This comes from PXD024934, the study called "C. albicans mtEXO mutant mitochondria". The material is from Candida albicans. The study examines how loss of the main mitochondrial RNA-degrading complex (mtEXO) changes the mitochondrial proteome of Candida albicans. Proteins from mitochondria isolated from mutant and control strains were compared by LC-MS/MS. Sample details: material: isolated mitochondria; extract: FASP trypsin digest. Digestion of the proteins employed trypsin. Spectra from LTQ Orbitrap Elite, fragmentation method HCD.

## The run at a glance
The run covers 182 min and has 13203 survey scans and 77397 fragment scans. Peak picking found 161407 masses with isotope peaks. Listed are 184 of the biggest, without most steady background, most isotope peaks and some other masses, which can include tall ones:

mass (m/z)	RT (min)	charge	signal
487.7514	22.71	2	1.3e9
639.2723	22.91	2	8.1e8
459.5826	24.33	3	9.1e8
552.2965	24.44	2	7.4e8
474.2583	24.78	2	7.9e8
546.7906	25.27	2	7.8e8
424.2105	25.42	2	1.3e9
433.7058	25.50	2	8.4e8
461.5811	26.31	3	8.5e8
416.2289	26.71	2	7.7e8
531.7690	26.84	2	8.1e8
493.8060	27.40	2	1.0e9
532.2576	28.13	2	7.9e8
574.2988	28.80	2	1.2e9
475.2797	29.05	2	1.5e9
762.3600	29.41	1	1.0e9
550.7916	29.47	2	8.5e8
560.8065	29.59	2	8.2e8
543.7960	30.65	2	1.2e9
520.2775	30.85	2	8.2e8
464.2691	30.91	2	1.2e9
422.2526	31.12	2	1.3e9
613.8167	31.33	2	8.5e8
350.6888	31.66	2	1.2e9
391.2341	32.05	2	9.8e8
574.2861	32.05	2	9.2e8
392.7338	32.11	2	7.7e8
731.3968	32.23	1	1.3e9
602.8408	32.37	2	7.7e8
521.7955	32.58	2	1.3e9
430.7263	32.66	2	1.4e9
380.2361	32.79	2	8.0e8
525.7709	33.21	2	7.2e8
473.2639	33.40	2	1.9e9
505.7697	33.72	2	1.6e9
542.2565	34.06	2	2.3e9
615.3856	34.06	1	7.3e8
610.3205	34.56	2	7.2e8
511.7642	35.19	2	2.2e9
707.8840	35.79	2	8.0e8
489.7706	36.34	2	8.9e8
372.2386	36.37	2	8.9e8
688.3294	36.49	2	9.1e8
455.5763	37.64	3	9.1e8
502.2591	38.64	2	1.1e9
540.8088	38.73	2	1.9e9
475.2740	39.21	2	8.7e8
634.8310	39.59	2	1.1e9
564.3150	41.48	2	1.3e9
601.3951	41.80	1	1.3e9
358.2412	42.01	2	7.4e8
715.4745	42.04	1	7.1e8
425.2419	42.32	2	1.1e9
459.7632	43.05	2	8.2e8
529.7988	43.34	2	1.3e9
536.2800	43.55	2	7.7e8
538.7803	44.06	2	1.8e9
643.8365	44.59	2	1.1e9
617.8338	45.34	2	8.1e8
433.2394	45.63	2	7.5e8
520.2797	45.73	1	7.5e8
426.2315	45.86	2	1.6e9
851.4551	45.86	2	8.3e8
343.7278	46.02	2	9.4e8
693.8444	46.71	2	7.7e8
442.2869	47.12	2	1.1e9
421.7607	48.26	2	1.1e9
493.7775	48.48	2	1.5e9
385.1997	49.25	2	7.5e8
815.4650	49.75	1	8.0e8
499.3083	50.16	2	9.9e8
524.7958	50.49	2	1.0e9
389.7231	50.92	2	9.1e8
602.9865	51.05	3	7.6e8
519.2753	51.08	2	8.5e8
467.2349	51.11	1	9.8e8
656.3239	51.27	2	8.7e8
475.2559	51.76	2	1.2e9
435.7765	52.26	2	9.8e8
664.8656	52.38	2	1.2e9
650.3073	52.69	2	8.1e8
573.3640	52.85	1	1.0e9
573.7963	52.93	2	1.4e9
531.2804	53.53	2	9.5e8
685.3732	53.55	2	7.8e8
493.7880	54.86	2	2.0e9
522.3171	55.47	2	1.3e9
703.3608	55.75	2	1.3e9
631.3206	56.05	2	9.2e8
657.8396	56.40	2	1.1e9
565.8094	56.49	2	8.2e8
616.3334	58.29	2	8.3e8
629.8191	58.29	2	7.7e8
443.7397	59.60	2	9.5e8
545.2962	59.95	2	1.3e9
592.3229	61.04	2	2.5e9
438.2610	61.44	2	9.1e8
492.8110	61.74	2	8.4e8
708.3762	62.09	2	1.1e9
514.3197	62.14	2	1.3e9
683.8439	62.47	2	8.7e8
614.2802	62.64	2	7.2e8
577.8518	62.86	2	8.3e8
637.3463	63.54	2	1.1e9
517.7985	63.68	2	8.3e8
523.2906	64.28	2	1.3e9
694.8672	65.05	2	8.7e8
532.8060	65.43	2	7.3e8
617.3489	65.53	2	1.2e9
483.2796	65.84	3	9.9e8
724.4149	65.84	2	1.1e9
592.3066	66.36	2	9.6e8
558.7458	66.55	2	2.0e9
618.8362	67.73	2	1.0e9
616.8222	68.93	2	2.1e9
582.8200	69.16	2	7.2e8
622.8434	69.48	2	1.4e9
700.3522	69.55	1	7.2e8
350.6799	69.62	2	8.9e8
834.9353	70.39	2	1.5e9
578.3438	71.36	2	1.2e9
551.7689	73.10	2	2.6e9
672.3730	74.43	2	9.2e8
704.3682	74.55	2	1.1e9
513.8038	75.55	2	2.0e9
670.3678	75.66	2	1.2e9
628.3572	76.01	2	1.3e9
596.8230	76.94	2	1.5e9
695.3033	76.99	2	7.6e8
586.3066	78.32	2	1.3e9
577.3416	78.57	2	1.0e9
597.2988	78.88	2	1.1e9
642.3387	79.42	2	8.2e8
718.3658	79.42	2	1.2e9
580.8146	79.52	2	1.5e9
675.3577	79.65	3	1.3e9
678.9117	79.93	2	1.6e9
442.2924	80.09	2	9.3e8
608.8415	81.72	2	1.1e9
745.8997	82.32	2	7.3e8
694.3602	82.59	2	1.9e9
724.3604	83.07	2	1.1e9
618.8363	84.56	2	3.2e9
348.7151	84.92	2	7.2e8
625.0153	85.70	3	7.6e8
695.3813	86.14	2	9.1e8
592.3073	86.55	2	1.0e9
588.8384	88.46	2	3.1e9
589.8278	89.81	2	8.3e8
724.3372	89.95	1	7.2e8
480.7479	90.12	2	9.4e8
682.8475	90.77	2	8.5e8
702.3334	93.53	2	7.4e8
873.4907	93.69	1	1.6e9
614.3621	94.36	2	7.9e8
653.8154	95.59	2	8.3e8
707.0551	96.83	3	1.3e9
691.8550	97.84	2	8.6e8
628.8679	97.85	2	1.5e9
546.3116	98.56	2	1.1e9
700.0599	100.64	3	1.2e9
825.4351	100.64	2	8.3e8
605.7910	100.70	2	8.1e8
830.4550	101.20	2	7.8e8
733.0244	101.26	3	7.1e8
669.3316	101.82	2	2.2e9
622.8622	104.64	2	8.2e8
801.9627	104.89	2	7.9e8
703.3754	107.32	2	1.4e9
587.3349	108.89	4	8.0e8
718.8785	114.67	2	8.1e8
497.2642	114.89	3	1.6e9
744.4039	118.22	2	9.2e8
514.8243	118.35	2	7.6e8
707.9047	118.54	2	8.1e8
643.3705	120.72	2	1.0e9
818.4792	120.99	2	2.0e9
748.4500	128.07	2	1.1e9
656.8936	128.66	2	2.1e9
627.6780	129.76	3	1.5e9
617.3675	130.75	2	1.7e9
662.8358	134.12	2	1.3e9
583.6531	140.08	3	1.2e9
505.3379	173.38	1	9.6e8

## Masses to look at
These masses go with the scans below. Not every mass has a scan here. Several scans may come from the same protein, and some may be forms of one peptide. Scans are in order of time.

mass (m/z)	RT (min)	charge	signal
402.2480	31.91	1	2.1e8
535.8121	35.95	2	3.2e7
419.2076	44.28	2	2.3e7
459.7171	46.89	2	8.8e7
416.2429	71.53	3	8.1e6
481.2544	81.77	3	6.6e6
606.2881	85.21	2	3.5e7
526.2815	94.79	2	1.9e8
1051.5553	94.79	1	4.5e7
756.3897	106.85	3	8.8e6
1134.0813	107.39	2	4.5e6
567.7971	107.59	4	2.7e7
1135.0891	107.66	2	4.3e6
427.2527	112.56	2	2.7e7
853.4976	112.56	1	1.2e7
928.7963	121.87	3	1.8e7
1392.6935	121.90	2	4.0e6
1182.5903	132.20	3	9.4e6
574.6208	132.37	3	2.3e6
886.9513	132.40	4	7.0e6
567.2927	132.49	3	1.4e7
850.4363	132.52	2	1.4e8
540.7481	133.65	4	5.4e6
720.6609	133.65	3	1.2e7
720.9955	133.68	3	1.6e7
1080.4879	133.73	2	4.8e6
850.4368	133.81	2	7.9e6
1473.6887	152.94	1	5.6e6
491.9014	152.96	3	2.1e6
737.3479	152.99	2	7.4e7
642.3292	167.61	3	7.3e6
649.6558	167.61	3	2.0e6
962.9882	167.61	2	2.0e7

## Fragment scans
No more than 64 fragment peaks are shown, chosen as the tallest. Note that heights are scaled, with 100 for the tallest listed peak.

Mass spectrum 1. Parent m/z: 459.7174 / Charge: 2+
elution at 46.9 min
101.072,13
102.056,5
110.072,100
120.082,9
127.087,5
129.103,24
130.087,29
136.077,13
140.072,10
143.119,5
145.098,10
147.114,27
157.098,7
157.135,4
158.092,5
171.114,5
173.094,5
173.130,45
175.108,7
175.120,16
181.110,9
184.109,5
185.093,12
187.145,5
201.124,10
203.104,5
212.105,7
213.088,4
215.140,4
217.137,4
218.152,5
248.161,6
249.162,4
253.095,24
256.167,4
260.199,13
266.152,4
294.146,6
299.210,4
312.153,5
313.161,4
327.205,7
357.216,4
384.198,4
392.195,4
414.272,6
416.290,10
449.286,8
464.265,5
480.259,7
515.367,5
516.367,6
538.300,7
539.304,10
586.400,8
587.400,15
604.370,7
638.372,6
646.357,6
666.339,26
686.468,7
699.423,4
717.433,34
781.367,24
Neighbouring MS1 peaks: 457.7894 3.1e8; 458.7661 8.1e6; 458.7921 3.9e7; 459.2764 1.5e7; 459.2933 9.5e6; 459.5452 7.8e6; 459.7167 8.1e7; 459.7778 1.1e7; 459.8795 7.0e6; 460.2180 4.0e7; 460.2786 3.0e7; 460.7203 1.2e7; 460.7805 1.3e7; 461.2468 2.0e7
Ions assigned:
* 175.120 = y1
* 480.259 = y4
* 666.339 = y5
* 781.367 = y6
* 253.095 = b2
* 158.092 = y1-NH3
* 392.195 = y3-NH3
* 110.072 = imm H
* 120.082 = imm F
Peptide: HDWASFR
Match confidence: 98%

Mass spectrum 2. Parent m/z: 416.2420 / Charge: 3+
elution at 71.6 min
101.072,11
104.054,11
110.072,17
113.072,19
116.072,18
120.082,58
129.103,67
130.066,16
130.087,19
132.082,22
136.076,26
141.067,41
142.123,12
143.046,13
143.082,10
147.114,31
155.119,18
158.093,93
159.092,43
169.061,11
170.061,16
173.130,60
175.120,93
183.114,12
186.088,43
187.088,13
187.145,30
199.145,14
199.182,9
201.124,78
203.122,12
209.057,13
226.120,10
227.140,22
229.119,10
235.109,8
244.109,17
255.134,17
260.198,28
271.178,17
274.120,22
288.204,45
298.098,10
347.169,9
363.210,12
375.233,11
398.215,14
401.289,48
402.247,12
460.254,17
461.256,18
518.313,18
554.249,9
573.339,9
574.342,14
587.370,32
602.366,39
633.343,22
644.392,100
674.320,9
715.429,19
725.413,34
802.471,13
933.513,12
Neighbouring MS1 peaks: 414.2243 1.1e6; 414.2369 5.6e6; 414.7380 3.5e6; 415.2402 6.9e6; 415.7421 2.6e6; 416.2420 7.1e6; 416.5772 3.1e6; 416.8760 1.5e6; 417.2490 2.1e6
Ions assigned:
* 147.114 = y1
* 260.198 = y2
* 802.471 = y7
* 933.513 = y8
* 129.103 = y1-H2O
* 130.087 = y1-NH3
* 187.145 = a2
* 104.054 = imm M
Peptide: LTVMADKIDLK
Match confidence: 90%
Likely also present: NAGWLLR, 2+, precursor 415.24. Ions: y1 175.120, b2 186.088, y2 288.204, y3 401.289, y4 587.370, y5 644.392, y6 715.429

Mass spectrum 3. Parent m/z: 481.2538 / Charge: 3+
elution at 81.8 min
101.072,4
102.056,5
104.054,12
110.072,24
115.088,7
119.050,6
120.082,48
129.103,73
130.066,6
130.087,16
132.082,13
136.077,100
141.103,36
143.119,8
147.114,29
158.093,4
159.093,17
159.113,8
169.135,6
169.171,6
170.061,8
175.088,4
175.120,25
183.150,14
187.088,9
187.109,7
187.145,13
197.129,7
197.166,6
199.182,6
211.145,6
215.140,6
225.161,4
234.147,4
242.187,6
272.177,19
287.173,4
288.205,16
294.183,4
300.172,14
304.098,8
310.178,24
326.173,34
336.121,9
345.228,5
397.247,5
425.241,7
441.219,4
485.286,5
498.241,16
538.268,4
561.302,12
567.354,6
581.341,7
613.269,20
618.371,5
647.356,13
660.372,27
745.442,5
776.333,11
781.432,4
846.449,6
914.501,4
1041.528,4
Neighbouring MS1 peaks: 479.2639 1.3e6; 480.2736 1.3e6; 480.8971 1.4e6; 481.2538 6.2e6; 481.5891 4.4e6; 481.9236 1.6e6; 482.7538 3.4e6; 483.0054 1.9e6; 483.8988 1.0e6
Ions assigned:
* 175.120 = y1
* 288.205 = y2
* 345.228 = y3
* 581.341 = y5
* 781.432 = y7
* 1041.528 = y9
* 215.140 = b2
* 158.093 = y1-NH3
* 197.129 = b2-H2O
* 187.145 = a2
* 102.056 = imm E
* 104.054 = imm M
* 110.072 = imm H
Peptide: ITSVEMAEHVGIR
Match confidence: 90%

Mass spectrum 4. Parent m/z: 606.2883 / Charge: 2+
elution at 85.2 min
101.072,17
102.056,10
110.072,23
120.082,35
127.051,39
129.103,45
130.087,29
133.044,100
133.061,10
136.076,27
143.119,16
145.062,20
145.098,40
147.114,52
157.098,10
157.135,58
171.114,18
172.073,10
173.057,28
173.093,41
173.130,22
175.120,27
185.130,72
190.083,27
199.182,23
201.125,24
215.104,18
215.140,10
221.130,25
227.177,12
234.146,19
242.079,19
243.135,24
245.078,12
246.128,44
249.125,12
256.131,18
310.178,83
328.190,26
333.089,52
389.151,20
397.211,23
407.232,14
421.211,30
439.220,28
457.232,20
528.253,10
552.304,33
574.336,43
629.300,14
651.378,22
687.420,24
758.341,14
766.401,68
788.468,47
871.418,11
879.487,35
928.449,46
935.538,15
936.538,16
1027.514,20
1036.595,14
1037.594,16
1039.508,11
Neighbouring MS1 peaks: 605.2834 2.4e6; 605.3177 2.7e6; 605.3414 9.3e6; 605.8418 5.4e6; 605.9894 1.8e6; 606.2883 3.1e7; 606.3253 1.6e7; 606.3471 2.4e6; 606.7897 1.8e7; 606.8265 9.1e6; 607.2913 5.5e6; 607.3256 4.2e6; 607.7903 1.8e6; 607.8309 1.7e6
Ions assigned:
* 147.114 = y1
* 310.178 = y2
* 439.220 = y3
* 552.304 = y4
* 651.378 = y5
* 766.401 = y6
* 879.487 = y7
* 1039.508 = y8
* 173.057 = b2
* 333.089 = b3
* 129.103 = y1-H2O
* 130.087 = y1-NH3
* 421.211 = y3-H2O
* 145.062 = a2
* 328.190 = LDV internal
* 389.151 = DC(cam)L internal
* 457.232 = DVLE internal
* 102.056 = imm E
* 133.044 = imm C(cam)
* 136.076 = imm Y
Peptide: GDC(cam)LDVLEYK
Match confidence: 99%
Likely also present: LAVGLETMYSK, 2+, precursor 606.32. Ions: b2 185.130, y2 234.146, y3 397.211, y4 528.253, y5 629.300, y6 758.341, y8 928.449, y9 1027.514

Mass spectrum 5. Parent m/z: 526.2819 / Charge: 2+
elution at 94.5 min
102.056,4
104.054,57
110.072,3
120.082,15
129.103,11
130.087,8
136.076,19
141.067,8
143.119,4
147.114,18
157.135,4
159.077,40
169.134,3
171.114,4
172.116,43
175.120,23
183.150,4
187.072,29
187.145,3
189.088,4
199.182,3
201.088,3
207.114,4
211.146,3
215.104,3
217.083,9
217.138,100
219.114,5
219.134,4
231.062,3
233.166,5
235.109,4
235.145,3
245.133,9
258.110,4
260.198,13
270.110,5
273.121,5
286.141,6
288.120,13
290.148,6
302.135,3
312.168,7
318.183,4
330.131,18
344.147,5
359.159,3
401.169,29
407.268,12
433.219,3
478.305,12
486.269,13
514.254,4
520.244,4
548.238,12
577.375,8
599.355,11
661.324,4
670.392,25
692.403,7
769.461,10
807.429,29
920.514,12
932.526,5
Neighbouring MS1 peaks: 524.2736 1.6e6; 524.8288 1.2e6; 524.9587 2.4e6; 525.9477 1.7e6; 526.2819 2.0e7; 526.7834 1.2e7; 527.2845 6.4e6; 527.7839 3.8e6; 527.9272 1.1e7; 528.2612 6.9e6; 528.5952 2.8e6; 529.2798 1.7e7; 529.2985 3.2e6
Ions assigned:
* 147.114 = y1
* 260.198 = y2
* 407.268 = y3
* 478.305 = y4
* 577.375 = y5
* 692.403 = y6
* 807.429 = y7
* 920.514 = y8
* 245.133 = b2
* 129.103 = y1-H2O
* 130.087 = y1-NH3
* 217.138 = a2
* 286.141 = DVA internal
* 318.183 = VAF internal
* 330.131 = DDV internal
* 344.147 = LDD internal
* 401.169 = DDVA internal
* 104.054 = imm M
* 120.082 = imm F
Peptide: MLDDVAFIK
Match confidence: 99%

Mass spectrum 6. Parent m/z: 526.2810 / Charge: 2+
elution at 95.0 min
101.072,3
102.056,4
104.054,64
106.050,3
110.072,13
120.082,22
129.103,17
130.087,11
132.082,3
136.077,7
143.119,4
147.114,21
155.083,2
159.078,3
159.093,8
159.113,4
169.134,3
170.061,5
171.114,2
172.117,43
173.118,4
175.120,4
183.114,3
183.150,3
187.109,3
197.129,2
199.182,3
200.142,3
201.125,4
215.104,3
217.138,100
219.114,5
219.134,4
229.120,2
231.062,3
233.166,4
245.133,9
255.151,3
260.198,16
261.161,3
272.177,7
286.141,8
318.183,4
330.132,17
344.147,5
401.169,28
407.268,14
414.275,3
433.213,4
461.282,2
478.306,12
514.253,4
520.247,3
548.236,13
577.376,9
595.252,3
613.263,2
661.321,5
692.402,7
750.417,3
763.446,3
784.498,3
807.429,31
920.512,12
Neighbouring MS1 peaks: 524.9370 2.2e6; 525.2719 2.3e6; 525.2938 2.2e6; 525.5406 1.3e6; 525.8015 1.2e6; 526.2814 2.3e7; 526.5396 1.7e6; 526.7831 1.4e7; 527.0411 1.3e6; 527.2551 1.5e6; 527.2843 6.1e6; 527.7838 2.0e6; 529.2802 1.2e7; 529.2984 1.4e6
Same precursor as scan 5. Shared peaks include that scan's y1, y2, y3, y4, y5, y6, y7 and y8.
Ions assigned:
* 147.114 = y1
* 260.198 = y2
* 407.268 = y3
* 478.306 = y4
* 577.376 = y5
* 692.402 = y6
* 807.429 = y7
* 920.512 = y8
* 245.133 = b2
* 129.103 = y1-H2O
* 130.087 = y1-NH3
* 461.282 = y4-NH3
* 217.138 = a2
* 143.119 = VA-CO internal
* 171.114 = VA internal
* 187.109 = DV-CO internal
* 201.125 = LD-CO internal
* 215.104 = DV internal
* 219.114 = AF internal
* 229.120 = LD internal
* 231.062 = DD internal
* 233.166 = FI-CO internal
* 261.161 = FI internal
* 286.141 = DVA internal
* 318.183 = VAF internal
* 330.132 = DDV internal
* 344.147 = LDD internal
* 401.169 = DDVA internal
* 433.213 = DVAF internal
* 104.054 = imm M
* 120.082 = imm F
Peptide: MLDDVAFIK
Match confidence: 99%

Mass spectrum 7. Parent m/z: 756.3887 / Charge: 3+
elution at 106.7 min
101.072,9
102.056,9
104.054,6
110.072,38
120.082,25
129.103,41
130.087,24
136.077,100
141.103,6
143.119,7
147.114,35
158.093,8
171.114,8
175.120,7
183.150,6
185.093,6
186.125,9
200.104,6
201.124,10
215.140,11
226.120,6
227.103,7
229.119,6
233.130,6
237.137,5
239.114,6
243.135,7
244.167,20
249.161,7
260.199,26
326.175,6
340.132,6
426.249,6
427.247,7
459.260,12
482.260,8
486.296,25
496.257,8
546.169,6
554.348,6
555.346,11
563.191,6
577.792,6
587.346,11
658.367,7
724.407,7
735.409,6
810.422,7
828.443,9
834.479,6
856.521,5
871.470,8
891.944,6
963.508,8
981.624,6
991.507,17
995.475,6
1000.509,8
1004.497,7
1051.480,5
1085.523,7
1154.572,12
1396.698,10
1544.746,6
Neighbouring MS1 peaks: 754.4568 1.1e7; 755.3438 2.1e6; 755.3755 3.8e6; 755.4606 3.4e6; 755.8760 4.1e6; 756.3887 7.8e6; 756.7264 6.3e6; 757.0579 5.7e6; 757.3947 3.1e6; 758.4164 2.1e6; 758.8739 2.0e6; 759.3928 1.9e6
Ions assigned:
* 147.114 = y1
* 260.199 = y2
* 486.296 = y4
* 587.346 = y5
* 724.407 = y6
* 871.470 = y7
* 1000.509 = y8
* 828.443 = b7
* 991.507 = b8
* 496.257 = b8^2+
* 1154.572 = b9
* 577.792 = b9^2+
* 1396.698 = b11
* 1004.497 = b16^2+
* 129.103 = y1-H2O
* 130.087 = y1-NH3
* 233.130 = a2
* 963.508 = a8
* 201.124 = IS internal
* 215.140 = LE-CO internal
* 227.103 = PE internal
* 239.114 = HT internal
* 243.135 = LE internal
* 102.056 = imm E
* 110.072 = imm H
* 120.082 = imm F
* 136.077 = imm Y
Peptide: YPNRPISYYLEFHTPELK
Match confidence: 99%

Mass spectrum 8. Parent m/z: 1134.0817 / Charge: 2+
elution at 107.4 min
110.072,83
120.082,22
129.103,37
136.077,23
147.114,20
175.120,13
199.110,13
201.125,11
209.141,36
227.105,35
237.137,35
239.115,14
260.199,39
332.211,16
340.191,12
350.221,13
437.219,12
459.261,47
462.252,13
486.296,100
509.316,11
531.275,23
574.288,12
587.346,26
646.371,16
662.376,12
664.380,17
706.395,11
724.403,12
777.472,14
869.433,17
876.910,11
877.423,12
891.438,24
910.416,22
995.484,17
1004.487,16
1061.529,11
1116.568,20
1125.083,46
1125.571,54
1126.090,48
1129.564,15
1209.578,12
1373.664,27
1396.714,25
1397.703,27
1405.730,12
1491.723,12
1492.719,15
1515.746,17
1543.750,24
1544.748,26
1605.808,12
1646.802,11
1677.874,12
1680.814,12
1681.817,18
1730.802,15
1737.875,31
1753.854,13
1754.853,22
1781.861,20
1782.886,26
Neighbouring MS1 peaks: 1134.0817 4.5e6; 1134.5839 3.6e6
The same neutral mass as scan 7, in a different charge state. The peaks in common include that scan's b11, b16^2+, y1, y2, y4, y5 and y6.
Ions assigned:
* 147.114 = y1
* 260.199 = y2
* 486.296 = y4
* 587.346 = y5
* 724.403 = y6
* 531.275 = b4
* 1396.714 = b11
* 1543.750 = b12
* 1680.814 = b13
* 1781.861 = b14
* 891.438 = b14^2+
* 1004.487 = b16^2+
* 129.103 = y1-H2O
* 706.395 = y6-H2O
* 995.484 = b16-H2O^2+
* 1125.083 = prec-H2O^2+
* 1125.571 = prec-NH3^2+
* 199.110 = TP internal
* 201.125 = IS internal
* 227.105 = PE internal
* 239.115 = HT internal
* 340.191 = PEL internal
* 110.072 = imm H
* 120.082 = imm F
* 136.077 = imm Y
* 1544.748 = b12 iso1
* 1681.817 = b13 iso1
Peptide: YPNRPISYYLEFHTPELK
Match confidence: 90%

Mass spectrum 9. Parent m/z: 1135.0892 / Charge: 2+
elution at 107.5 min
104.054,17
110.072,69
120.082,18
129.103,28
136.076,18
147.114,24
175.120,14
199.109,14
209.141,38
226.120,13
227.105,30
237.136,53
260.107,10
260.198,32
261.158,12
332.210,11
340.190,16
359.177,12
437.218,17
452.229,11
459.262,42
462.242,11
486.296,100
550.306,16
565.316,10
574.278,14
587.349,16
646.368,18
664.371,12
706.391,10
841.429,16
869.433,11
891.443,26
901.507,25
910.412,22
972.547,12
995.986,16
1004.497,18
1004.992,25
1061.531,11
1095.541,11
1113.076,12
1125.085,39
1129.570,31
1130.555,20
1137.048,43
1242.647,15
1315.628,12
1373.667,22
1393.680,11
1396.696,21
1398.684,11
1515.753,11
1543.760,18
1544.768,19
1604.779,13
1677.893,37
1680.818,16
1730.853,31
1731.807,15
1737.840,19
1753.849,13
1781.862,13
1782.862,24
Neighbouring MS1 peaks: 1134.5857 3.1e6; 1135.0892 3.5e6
Ions assigned:
* 147.114 = y1
* 260.198 = y2
* 486.296 = y4
* 587.349 = y5
* 1396.696 = b11
* 1543.760 = b12
* 1680.818 = b13
* 1781.862 = b14
* 891.443 = b14^2+
* 1004.497 = b16^2+
* 129.103 = y1-H2O
* 706.391 = y6-H2O
* 995.986 = b16-NH3^2+
* 1125.085 = prec-H2O^2+
* 340.190 = PEL internal
* 110.072 = imm H
* 120.082 = imm F
* 136.076 = imm Y
* 1004.992 = b16^2+ iso1
* 1544.768 = b12 iso1
* 1782.862 = b14 iso1
Peptide: YPNRPISYYLEFHTPELK at M+2
Match confidence: 75%
Close rivals: other (25%)

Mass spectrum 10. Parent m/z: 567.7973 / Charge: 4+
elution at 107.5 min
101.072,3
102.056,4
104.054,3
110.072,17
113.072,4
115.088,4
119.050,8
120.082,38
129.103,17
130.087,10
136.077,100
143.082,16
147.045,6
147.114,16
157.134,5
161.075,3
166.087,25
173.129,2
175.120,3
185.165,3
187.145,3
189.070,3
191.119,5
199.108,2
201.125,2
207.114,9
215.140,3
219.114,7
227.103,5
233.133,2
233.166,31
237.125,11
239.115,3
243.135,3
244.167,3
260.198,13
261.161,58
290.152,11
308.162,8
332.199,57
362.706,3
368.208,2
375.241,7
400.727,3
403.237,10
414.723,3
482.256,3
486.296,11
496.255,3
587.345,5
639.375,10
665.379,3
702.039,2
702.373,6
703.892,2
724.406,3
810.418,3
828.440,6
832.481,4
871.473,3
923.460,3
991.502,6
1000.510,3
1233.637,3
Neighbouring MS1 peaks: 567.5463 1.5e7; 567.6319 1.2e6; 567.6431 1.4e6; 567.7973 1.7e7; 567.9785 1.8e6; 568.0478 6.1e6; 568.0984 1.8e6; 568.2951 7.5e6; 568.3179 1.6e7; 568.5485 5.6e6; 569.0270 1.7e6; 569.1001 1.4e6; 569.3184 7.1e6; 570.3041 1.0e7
Ions assigned:
* 147.114 = y1
* 260.198 = y2
* 486.296 = y4
* 587.345 = y5
* 724.406 = y6
* 362.706 = y6^2+
* 871.473 = y7
* 1000.510 = y8
* 702.039 = y17^3+
* 828.440 = b7
* 414.723 = b7^2+
* 991.502 = b8
* 496.255 = b8^2+
* 129.103 = y1-H2O
* 130.087 = y1-NH3
* 233.133 = a2
* 368.208 = PNR internal
* 665.379 = PNRPIS internal
* 102.056 = imm E
* 110.072 = imm H
* 120.082 = imm F
* 136.077 = imm Y
* 702.373 = y17^3+ iso1
Peptide: YPNRPISYYLEFHTPELK at M+1
Match confidence: 99%

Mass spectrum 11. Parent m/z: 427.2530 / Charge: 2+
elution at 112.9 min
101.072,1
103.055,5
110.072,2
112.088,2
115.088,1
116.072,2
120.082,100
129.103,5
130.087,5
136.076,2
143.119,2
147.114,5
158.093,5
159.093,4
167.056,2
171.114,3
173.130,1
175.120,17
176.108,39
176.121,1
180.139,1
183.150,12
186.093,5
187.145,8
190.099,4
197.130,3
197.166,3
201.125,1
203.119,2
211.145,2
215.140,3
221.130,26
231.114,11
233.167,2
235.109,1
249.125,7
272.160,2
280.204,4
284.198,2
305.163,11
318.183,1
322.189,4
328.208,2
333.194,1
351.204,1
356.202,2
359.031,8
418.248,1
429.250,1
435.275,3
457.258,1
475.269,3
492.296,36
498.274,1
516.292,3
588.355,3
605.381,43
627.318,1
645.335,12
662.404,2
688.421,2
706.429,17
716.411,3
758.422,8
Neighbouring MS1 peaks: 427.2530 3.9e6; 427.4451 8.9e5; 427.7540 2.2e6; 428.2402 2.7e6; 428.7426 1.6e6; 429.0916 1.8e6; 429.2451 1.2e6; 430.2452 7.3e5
Ions assigned:
* 175.120 = y1
* 322.189 = y2
* 435.275 = y3
* 492.296 = y4
* 605.381 = y5
* 706.429 = y6
* 249.125 = b2
* 158.093 = y1-NH3
* 305.163 = y2-NH3
* 475.269 = y4-NH3
* 588.355 = y5-NH3
* 688.421 = y6-H2O
* 231.114 = b2-H2O
* 221.130 = a2
* 418.248 = prec-H2O^2+
* 143.119 = LG-CO internal
* 171.114 = LG internal
* 187.145 = TL-CO internal
* 197.130 = TL-H2O internal
* 215.140 = TL internal
* 272.160 = TLG internal
* 284.198 = LGL internal
* 318.183 = GLF internal
* 112.088 = imm R-NH3
* 120.082 = imm F
Peptide: FTLGLFR
Match confidence: 99%

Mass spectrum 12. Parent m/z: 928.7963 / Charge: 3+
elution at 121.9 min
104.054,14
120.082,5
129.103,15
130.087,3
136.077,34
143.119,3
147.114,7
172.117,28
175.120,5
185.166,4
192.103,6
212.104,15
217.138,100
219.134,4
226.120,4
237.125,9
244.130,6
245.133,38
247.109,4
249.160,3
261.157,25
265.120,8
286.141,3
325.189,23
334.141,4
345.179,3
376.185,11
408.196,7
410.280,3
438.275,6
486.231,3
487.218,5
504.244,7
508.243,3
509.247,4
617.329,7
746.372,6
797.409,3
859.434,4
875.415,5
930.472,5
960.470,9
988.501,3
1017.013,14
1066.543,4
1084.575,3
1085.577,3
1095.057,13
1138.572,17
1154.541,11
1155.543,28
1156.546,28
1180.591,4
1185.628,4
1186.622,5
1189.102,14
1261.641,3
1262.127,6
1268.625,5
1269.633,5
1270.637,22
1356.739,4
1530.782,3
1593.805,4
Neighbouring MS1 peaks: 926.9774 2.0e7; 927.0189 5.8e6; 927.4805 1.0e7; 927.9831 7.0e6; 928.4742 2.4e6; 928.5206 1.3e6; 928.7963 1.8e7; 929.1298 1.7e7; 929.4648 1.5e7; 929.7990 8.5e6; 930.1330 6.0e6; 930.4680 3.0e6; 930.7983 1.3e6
Ions assigned:
* 147.114 = y1
* 261.157 = y2
* 376.185 = y3
* 504.244 = y4
* 617.329 = y5
* 746.372 = y6
* 875.415 = y7
* 988.501 = y8
* 859.434 = y14^2+
* 960.470 = y16^2+
* 1017.013 = y17^2+
* 1066.543 = y18^2+
* 1095.057 = y19^2+
* 1138.572 = y20^2+
* 1189.102 = y21^2+
* 1270.637 = y22^2+
* 245.133 = b2
* 408.196 = b3
* 509.247 = b4
* 1180.591 = b11
* 129.103 = y1-H2O
* 130.087 = y1-NH3
* 244.130 = y2-NH3
* 486.231 = y4-H2O
* 487.218 = y4-NH3
* 1262.127 = y22-NH3^2+
* 217.138 = a2
* 237.125 = YT-CO internal
* 247.109 = YT-H2O internal
* 265.120 = YT internal
* 345.179 = TSGV internal
* 104.054 = imm M
* 136.077 = imm Y
Peptide: MIYTSGVISDITREETLEELQDNK
Match confidence: 99%

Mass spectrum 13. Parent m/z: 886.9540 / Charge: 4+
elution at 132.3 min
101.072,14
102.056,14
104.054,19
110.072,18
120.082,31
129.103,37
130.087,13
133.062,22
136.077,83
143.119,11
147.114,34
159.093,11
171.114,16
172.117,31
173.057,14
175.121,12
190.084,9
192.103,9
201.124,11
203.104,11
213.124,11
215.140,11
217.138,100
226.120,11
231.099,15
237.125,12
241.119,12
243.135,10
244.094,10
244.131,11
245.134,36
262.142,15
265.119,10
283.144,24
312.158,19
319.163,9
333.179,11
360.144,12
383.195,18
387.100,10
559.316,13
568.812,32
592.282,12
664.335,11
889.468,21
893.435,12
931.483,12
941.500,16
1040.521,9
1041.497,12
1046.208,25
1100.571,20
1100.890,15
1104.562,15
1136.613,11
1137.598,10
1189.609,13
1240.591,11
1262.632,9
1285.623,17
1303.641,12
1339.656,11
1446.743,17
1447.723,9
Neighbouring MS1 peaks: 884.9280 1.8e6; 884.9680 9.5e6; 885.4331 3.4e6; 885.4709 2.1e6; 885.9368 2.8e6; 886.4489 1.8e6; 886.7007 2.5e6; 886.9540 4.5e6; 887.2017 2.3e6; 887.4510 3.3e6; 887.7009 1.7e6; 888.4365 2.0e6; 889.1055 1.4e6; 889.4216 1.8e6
Ions assigned:
* 147.114 = y1
* 262.142 = y2
* 333.179 = y3
* 664.335 = y6
* 1262.632 = y11
* 1339.656 = y23^2+
* 893.435 = y23^3+
* 245.134 = b2
* 129.103 = y1-H2O
* 130.087 = y1-NH3
* 244.131 = y2-H2O
* 217.138 = a2
* 360.144 = EET internal
* 101.072 = imm Q
* 102.056 = imm E
* 104.054 = imm M
* 136.077 = imm Y
Peptide: MIYTSGVISDITREETLEELQDNKLTVMADK at M+2
Match confidence: 60%
Close rivals: other (40%)

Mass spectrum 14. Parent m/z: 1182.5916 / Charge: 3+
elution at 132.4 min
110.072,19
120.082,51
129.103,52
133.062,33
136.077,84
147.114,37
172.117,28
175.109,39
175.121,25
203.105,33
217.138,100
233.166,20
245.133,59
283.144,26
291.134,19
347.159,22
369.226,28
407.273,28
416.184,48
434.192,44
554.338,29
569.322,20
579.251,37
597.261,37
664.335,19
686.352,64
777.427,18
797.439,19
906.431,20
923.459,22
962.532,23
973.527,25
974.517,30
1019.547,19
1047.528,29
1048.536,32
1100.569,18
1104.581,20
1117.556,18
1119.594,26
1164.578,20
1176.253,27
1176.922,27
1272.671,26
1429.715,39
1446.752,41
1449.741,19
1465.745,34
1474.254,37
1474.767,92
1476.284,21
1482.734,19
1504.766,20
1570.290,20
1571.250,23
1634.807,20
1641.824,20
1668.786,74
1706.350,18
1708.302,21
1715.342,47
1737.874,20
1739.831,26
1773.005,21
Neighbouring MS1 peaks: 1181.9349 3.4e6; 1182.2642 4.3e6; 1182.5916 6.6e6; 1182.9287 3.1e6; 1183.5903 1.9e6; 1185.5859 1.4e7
Ions assigned:
* 147.114 = y1
* 664.335 = y6
* 777.427 = y7
* 1019.547 = y9
* 1504.766 = y13
* 1474.254 = y26^2+
* 1706.350 = y30^2+
* 245.133 = b2
* 129.103 = y1-H2O
* 1117.556 = y10-NH3
* 1465.745 = y26-NH3^2+
* 217.138 = a2
* 136.077 = imm Y
* 1474.767 = y26^2+ iso1
Peptide: MIYTSGVISDITREETLEELQDNKLTVMADK at M+3
Match confidence: 65%
Close rivals: MIYTSGVISDITREETLEELQ(deam)DNKLTVMADK at M+2 (20%); MIYTSGVISDITREETLEELQDN(deam)KLTVMADK at M+2 (5%)
Deamidation and a 13C precursor both add about 1 Da.

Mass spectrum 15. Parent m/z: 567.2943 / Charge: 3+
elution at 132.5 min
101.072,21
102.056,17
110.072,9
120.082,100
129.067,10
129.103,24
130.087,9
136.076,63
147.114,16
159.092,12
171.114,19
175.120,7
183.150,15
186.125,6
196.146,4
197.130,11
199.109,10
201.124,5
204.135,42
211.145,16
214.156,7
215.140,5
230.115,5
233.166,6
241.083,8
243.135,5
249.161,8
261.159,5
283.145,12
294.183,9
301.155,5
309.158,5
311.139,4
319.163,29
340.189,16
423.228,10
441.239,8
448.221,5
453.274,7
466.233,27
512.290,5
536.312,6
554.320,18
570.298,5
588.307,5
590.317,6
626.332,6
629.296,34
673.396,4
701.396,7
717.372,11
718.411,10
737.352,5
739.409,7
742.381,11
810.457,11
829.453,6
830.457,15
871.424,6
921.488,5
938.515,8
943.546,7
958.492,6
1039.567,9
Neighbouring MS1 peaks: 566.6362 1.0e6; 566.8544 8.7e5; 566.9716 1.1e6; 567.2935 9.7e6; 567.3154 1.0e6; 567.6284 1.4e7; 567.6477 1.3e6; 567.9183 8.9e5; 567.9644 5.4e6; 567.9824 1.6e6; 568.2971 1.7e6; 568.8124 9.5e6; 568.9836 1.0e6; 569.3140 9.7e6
Ions assigned:
* 147.114 = y1
* 204.135 = y2
* 319.163 = y3
* 466.233 = y4
* 629.296 = y5
* 742.381 = y6
* 871.424 = y7
* 211.145 = b2
* 453.274 = b4
* 554.320 = b5
* 701.396 = b6
* 829.453 = b7
* 958.492 = b8
* 129.103 = y1-H2O
* 130.087 = y1-NH3
* 186.125 = y2-H2O
* 301.155 = y3-H2O
* 448.221 = y4-H2O
* 536.312 = b5-H2O
* 183.150 = a2
* 673.396 = a6
* 215.140 = IE-CO internal
* 243.135 = IE internal
* 283.145 = YF-CO internal
* 311.139 = YF internal
* 340.189 = PIE internal
* 441.239 = PIET internal
* 588.307 = PIETF internal
* 101.072 = imm Q
* 102.056 = imm E
* 120.082 = imm F
* 136.076 = imm Y
Peptide: IPIETFQELYFDGK
Match confidence: 99%

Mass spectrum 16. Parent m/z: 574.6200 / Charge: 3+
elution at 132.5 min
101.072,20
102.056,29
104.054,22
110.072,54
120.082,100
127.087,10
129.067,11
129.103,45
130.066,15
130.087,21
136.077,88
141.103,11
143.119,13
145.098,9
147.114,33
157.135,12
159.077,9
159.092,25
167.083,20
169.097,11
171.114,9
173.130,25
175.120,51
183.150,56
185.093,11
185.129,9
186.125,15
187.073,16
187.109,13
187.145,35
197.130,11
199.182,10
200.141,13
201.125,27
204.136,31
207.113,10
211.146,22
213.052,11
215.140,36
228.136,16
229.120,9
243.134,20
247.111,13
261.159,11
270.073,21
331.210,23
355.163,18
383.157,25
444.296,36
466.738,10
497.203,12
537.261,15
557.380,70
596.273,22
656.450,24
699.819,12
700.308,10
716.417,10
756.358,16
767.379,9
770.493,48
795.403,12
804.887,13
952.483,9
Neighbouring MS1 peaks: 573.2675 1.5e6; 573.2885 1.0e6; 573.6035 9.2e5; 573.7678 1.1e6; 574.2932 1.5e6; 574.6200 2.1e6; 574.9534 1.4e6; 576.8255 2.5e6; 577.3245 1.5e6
Ions assigned:
* 147.114 = y1
* 204.136 = y2
* 699.819 = y11^2+
* 756.358 = y12^2+
* 804.887 = y13^2+
* 211.146 = b2
* 129.103 = y1-H2O
* 130.087 = y1-NH3
* 186.125 = y2-H2O
* 187.109 = y2-NH3
* 183.150 = a2
* 101.072 = imm Q
* 102.056 = imm E
* 120.082 = imm F
* 136.077 = imm Y
Peptide: IPIETFQELYFDGK plus a sodium ion in place of a proton (+21.982 Da), site not determined
Match confidence: 40%
Close rivals: other (60%)

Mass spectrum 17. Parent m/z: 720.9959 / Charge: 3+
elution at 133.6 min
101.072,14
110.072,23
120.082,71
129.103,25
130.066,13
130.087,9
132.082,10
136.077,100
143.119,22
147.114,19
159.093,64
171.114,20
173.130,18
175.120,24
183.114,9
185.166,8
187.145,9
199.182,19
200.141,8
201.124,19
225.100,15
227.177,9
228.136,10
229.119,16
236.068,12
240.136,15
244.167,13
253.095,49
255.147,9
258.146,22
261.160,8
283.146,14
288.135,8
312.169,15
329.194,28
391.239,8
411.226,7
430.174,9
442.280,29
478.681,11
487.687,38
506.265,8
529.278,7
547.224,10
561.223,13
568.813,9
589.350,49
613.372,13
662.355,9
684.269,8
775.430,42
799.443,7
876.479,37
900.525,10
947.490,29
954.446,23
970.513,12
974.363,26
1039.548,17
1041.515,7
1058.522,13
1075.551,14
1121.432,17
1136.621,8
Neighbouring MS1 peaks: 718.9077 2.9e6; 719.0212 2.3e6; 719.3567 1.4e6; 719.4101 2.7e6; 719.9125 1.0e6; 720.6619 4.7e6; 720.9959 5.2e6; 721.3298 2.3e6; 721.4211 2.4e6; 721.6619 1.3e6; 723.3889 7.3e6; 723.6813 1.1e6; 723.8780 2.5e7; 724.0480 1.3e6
Ions assigned:
* 175.120 = y1
* 329.194 = y3
* 442.280 = y4
* 589.350 = y5
* 775.430 = y6
* 876.479 = y7
* 1039.548 = y8
* 954.446 = y15^2+
* 253.095 = b2
* 430.174 = b7^2+
* 974.363 = b8
* 487.687 = b8^2+
* 1121.432 = b9
* 561.223 = b9^2+
* 255.147 = y2-NH3
* 312.169 = y3-NH3
* 478.681 = b8-H2O^2+
* 684.269 = b11-H2O^2+
* 225.100 = a2
* 143.119 = LG-CO internal
* 171.114 = LG internal
* 261.160 = FL internal
* 288.135 = TW internal
* 110.072 = imm H
* 120.082 = imm F
* 136.077 = imm Y
* 159.093 = imm W
Peptide: DHYDRGDDFYTWFLGPR at M+1
Match confidence: 99%

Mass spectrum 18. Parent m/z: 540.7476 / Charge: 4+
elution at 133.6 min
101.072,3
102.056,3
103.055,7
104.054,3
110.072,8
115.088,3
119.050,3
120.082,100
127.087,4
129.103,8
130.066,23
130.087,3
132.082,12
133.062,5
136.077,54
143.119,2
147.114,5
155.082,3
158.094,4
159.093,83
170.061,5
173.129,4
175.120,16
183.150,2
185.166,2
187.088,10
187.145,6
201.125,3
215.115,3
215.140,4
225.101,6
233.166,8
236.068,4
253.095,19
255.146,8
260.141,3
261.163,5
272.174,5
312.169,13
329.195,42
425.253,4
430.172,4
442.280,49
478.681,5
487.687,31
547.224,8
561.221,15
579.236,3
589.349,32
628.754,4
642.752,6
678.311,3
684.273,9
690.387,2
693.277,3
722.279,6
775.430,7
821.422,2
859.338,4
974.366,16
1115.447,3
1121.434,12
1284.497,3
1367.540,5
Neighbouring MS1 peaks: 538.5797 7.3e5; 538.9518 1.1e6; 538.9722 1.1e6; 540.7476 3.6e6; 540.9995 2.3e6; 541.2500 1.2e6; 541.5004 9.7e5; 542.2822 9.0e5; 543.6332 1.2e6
Ions assigned:
* 175.120 = y1
* 272.174 = y2
* 329.195 = y3
* 442.280 = y4
* 589.349 = y5
* 775.430 = y6
* 253.095 = b2
* 859.338 = b7
* 430.172 = b7^2+
* 974.366 = b8
* 487.687 = b8^2+
* 1121.434 = b9
* 561.221 = b9^2+
* 1284.497 = b10
* 642.752 = b10^2+
* 693.277 = b11^2+
* 158.094 = y1-NH3
* 255.146 = y2-NH3
* 312.169 = y3-NH3
* 425.253 = y4-NH3
* 478.681 = b8-H2O^2+
* 1367.540 = b11-H2O
* 684.273 = b11-H2O^2+
* 225.101 = a2
* 127.087 = GP-CO internal
* 155.082 = GP internal
* 233.166 = FL-CO internal
* 261.163 = FL internal
* 110.072 = imm H
* 120.082 = imm F
* 136.077 = imm Y
* 159.093 = imm W
Peptide: DHYDRGDDFYTWFLGPR
Match confidence: 99%

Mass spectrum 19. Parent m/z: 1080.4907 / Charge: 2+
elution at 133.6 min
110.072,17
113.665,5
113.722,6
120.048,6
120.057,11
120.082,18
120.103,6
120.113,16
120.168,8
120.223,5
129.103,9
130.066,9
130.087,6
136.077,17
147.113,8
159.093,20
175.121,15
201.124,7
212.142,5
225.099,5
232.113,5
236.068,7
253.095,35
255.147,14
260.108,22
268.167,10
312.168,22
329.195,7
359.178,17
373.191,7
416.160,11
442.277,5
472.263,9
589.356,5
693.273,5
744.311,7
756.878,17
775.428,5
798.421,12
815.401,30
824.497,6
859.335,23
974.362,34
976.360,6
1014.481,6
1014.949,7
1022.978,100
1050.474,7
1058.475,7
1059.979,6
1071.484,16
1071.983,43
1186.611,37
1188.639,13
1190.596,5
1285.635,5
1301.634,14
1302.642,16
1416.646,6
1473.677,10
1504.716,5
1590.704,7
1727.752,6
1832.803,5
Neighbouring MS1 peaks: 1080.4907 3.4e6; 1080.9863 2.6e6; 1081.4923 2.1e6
Same neutral mass as scan 18, in a different charge state and at about the same time. Shared peaks include that scan's b7, b8, b11^2+, y1, y3, y4, y5 and y6.
Ions assigned:
* 175.121 = y1
* 329.195 = y3
* 442.277 = y4
* 589.356 = y5
* 775.428 = y6
* 1186.611 = y9
* 1301.634 = y10
* 1416.646 = y11
* 1473.677 = y12
* 815.401 = y13^2+
* 1022.978 = y16^2+
* 253.095 = b2
* 416.160 = b3
* 744.311 = b6
* 859.335 = b7
* 974.362 = b8
* 693.273 = b11^2+
* 255.147 = y2-NH3
* 312.168 = y3-NH3
* 1014.481 = y16-NH3^2+
* 225.099 = a2
* 1071.484 = prec-H2O^2+
* 1071.983 = prec-NH3^2+
* 268.167 = LGP internal
* 110.072 = imm H
* 120.082 = imm F
* 136.077 = imm Y
* 159.093 = imm W
* 1302.642 = y10 iso1
Peptide: DHYDRGDDFYTWFLGPR
Match confidence: 99%

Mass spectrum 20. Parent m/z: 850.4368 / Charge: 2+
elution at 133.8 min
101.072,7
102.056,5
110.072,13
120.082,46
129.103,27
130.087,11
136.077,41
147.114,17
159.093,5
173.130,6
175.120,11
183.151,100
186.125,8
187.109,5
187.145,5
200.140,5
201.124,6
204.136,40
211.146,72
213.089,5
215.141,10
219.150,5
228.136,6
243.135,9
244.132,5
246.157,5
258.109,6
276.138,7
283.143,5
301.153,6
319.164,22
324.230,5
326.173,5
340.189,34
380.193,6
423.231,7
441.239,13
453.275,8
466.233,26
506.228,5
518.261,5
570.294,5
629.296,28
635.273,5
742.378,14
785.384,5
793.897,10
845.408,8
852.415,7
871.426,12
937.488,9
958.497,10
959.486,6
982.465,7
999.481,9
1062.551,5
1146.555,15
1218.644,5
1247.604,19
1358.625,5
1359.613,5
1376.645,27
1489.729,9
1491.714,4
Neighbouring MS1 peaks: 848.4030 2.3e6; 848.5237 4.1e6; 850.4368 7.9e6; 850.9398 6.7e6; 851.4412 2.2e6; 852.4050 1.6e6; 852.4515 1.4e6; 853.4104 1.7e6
The same neutral mass as scan 15, in a different charge state. Recurring here: scan 15's b8, y1, y2, y3, y4, y5, y6 and y7.
Ions assigned:
* 147.114 = y1
* 204.136 = y2
* 319.164 = y3
* 466.233 = y4
* 629.296 = y5
* 742.378 = y6
* 871.426 = y7
* 999.481 = y8
* 1146.555 = y9
* 1247.604 = y10
* 1376.645 = y11
* 1489.729 = y12
* 793.897 = y13^2+
* 211.146 = b2
* 324.230 = b3
* 453.275 = b4
* 958.497 = b8
* 129.103 = y1-H2O
* 130.087 = y1-NH3
* 186.125 = y2-H2O
* 187.109 = y2-NH3
* 301.153 = y3-H2O
* 982.465 = y8-NH3
* 1358.625 = y11-H2O
* 1359.613 = y11-NH3
* 785.384 = y13-NH3^2+
* 183.151 = a2
* 215.141 = IE-CO internal
* 243.135 = IE internal
* 258.109 = QE internal
* 276.138 = FQ internal
* 340.189 = PIE internal
* 441.239 = PIET internal
* 506.228 = ETFQ internal
* 518.261 = FQEL internal
* 101.072 = imm Q
* 102.056 = imm E
* 120.082 = imm F
* 136.077 = imm Y
Peptide: IPIETFQELYFDGK
Match confidence: 99%

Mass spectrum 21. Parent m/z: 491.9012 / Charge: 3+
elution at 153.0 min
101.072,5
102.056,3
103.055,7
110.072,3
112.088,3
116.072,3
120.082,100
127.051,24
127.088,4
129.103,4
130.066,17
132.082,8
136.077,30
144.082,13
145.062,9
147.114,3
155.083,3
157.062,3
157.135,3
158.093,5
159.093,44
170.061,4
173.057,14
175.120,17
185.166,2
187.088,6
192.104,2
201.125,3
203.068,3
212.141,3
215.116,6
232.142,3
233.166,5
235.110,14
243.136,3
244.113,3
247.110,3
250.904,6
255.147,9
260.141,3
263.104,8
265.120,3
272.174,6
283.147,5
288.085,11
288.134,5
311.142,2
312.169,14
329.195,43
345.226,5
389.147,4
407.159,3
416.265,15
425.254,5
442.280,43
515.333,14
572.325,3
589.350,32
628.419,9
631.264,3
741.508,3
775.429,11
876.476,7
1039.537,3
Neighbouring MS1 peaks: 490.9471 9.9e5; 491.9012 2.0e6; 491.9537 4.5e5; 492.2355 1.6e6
Relative to scan 18, the neutral mass is about 686.28 Da lighter. Recurring here: scan 18's y1, y2, y3, y4, y5 and y6. Moved by the same mass: that scan's b7 to 173.057 (b2 here), b8 to 288.085 (b3 here).
Ions assigned:
* 175.120 = y1
* 272.174 = y2
* 329.195 = y3
* 442.280 = y4
* 589.350 = y5
* 775.429 = y6
* 876.476 = y7
* 1039.537 = y8
* 173.057 = b2
* 288.085 = b3
* 158.093 = y1-NH3
* 255.147 = y2-NH3
* 312.169 = y3-NH3
* 425.254 = y4-NH3
* 572.325 = y5-NH3
* 145.062 = a2
* 127.088 = GP-CO internal
* 155.083 = GP internal
* 235.110 = DF-CO internal
* 247.110 = YT-H2O internal
* 260.141 = TW-CO internal
* 263.104 = DF internal
* 265.120 = YT internal
* 283.147 = FY-CO internal
* 288.134 = TW internal
* 311.142 = FY internal
* 112.088 = imm R-NH3
* 120.082 = imm F
* 136.077 = imm Y
* 159.093 = imm W
Peptide: GDDFYTWFLGPR
Match confidence: 99%

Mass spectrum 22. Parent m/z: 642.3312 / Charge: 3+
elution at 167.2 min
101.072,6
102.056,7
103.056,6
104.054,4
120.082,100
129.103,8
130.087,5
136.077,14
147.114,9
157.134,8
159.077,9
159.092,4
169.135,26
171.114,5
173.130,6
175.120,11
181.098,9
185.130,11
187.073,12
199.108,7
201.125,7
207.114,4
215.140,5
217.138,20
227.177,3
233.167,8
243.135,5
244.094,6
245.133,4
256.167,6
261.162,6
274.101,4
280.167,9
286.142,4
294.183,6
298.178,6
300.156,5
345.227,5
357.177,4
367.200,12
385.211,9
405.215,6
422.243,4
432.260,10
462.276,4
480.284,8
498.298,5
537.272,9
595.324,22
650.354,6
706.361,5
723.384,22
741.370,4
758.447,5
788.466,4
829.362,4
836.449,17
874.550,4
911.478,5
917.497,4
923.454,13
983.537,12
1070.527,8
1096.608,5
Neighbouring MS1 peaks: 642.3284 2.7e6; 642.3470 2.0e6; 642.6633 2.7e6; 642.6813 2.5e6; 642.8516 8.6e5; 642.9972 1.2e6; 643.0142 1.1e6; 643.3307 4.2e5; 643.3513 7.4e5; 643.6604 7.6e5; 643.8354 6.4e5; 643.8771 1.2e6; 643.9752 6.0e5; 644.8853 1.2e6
Ions assigned:
* 175.120 = y1
* 345.227 = y3
* 432.260 = y4
* 595.324 = y5
* 723.384 = y6
* 983.537 = y8
* 187.073 = b2
* 300.156 = b3
* 829.362 = b8
* 706.361 = y6-NH3
* 159.077 = a2
* 157.134 = AL-CO internal
* 171.114 = GL internal
* 185.130 = AL internal
* 215.140 = LE-CO internal
* 227.177 = LL internal
* 233.167 = LF-CO internal
* 243.135 = LE internal
* 261.162 = LF internal
* 286.142 = DGL internal
* 405.215 = LQY internal
* 101.072 = imm Q
* 102.056 = imm E
* 120.082 = imm F
* 136.077 = imm Y
Peptide: DALEDDGLLFLQYSGLR
Match confidence: 99%

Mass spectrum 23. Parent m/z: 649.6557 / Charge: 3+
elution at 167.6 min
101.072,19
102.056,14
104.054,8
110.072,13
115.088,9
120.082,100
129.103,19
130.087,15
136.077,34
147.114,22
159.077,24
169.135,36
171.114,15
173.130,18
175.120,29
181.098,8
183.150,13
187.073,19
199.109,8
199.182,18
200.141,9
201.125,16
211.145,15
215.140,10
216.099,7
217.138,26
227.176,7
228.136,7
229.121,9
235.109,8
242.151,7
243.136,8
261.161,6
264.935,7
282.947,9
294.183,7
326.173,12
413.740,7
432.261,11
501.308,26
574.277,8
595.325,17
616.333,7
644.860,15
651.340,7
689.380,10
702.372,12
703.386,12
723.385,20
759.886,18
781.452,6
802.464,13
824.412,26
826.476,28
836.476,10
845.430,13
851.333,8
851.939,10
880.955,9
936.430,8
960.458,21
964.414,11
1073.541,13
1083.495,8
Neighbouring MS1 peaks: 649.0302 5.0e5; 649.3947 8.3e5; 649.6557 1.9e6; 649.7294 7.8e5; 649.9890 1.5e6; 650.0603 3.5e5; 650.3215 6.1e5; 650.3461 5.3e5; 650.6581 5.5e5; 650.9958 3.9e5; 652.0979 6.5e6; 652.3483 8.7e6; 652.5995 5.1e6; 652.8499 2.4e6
Ions assigned: nothing assigned
Peptide: unidentified

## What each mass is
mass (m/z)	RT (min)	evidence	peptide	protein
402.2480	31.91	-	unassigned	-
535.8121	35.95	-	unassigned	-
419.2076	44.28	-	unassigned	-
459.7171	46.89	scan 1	HDWASFR	MTS1
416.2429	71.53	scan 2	LTVMADKIDLK	MTS1
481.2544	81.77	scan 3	ITSVEMAEHVGIR	MTS1
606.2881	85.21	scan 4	GDC(cam)LDVLEYK	MTS1
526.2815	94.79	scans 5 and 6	MLDDVAFIK	MTS1
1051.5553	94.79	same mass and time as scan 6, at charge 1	MLDDVAFIK	MTS1
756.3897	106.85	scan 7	YPNRPISYYLEFHTPELK	MTS1
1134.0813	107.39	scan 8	YPNRPISYYLEFHTPELK	MTS1
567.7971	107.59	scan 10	YPNRPISYYLEFHTPELK at M+1	MTS1
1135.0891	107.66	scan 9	YPNRPISYYLEFHTPELK at M+2 (uncertain)	MTS1, if the peptide is right
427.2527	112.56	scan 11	FTLGLFR	MTS1
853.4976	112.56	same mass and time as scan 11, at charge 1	FTLGLFR	MTS1
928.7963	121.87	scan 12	MIYTSGVISDITREETLEELQDNK	MTS1
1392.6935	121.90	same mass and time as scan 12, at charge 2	MIYTSGVISDITREETLEELQDNK	MTS1
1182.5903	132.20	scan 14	MIYTSGVISDITREETLEELQDNKLTVMADK at M+3 (uncertain)	MTS1
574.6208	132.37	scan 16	IPIETFQELYFDGK and a sodium ion in place of a proton (+21.982 Da), position not fixed by the fragments (only a guess)	MTS1, if the peptide is right
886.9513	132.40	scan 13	MIYTSGVISDITREETLEELQDNKLTVMADK at M+2 (uncertain)	MTS1, if the peptide is right
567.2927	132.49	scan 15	IPIETFQELYFDGK	MTS1
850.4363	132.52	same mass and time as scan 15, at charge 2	IPIETFQELYFDGK	MTS1
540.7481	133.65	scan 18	DHYDRGDDFYTWFLGPR	MTS1
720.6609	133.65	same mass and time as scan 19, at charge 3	DHYDRGDDFYTWFLGPR	MTS1
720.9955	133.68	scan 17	DHYDRGDDFYTWFLGPR at M+1	MTS1
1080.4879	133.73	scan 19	DHYDRGDDFYTWFLGPR	MTS1
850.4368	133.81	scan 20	IPIETFQELYFDGK	MTS1
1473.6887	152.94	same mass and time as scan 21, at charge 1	GDDFYTWFLGPR	MTS1
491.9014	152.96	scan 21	GDDFYTWFLGPR	MTS1
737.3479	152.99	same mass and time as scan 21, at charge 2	GDDFYTWFLGPR	MTS1
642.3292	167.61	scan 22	DALEDDGLLFLQYSGLR	MTS1
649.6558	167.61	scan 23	unassigned	-
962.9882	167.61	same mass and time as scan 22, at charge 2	DALEDDGLLFLQYSGLR	MTS1

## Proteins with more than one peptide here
- Scans 1, 2, 3, 4, 5, 6, 7, 8, 10, 11, 12, 14, 15, 17, 18, 19, 20, 21 and 22: 13 peptides of Sphingolipid C9-methyltransferase (MTS1, Q5APD4). These scans cover residues 1-9, 107-124, 138-151, 156-179, 203-254, 331-343 and 354-370 of its 513 residues. Scans 9, 13 and 16 may belong here too.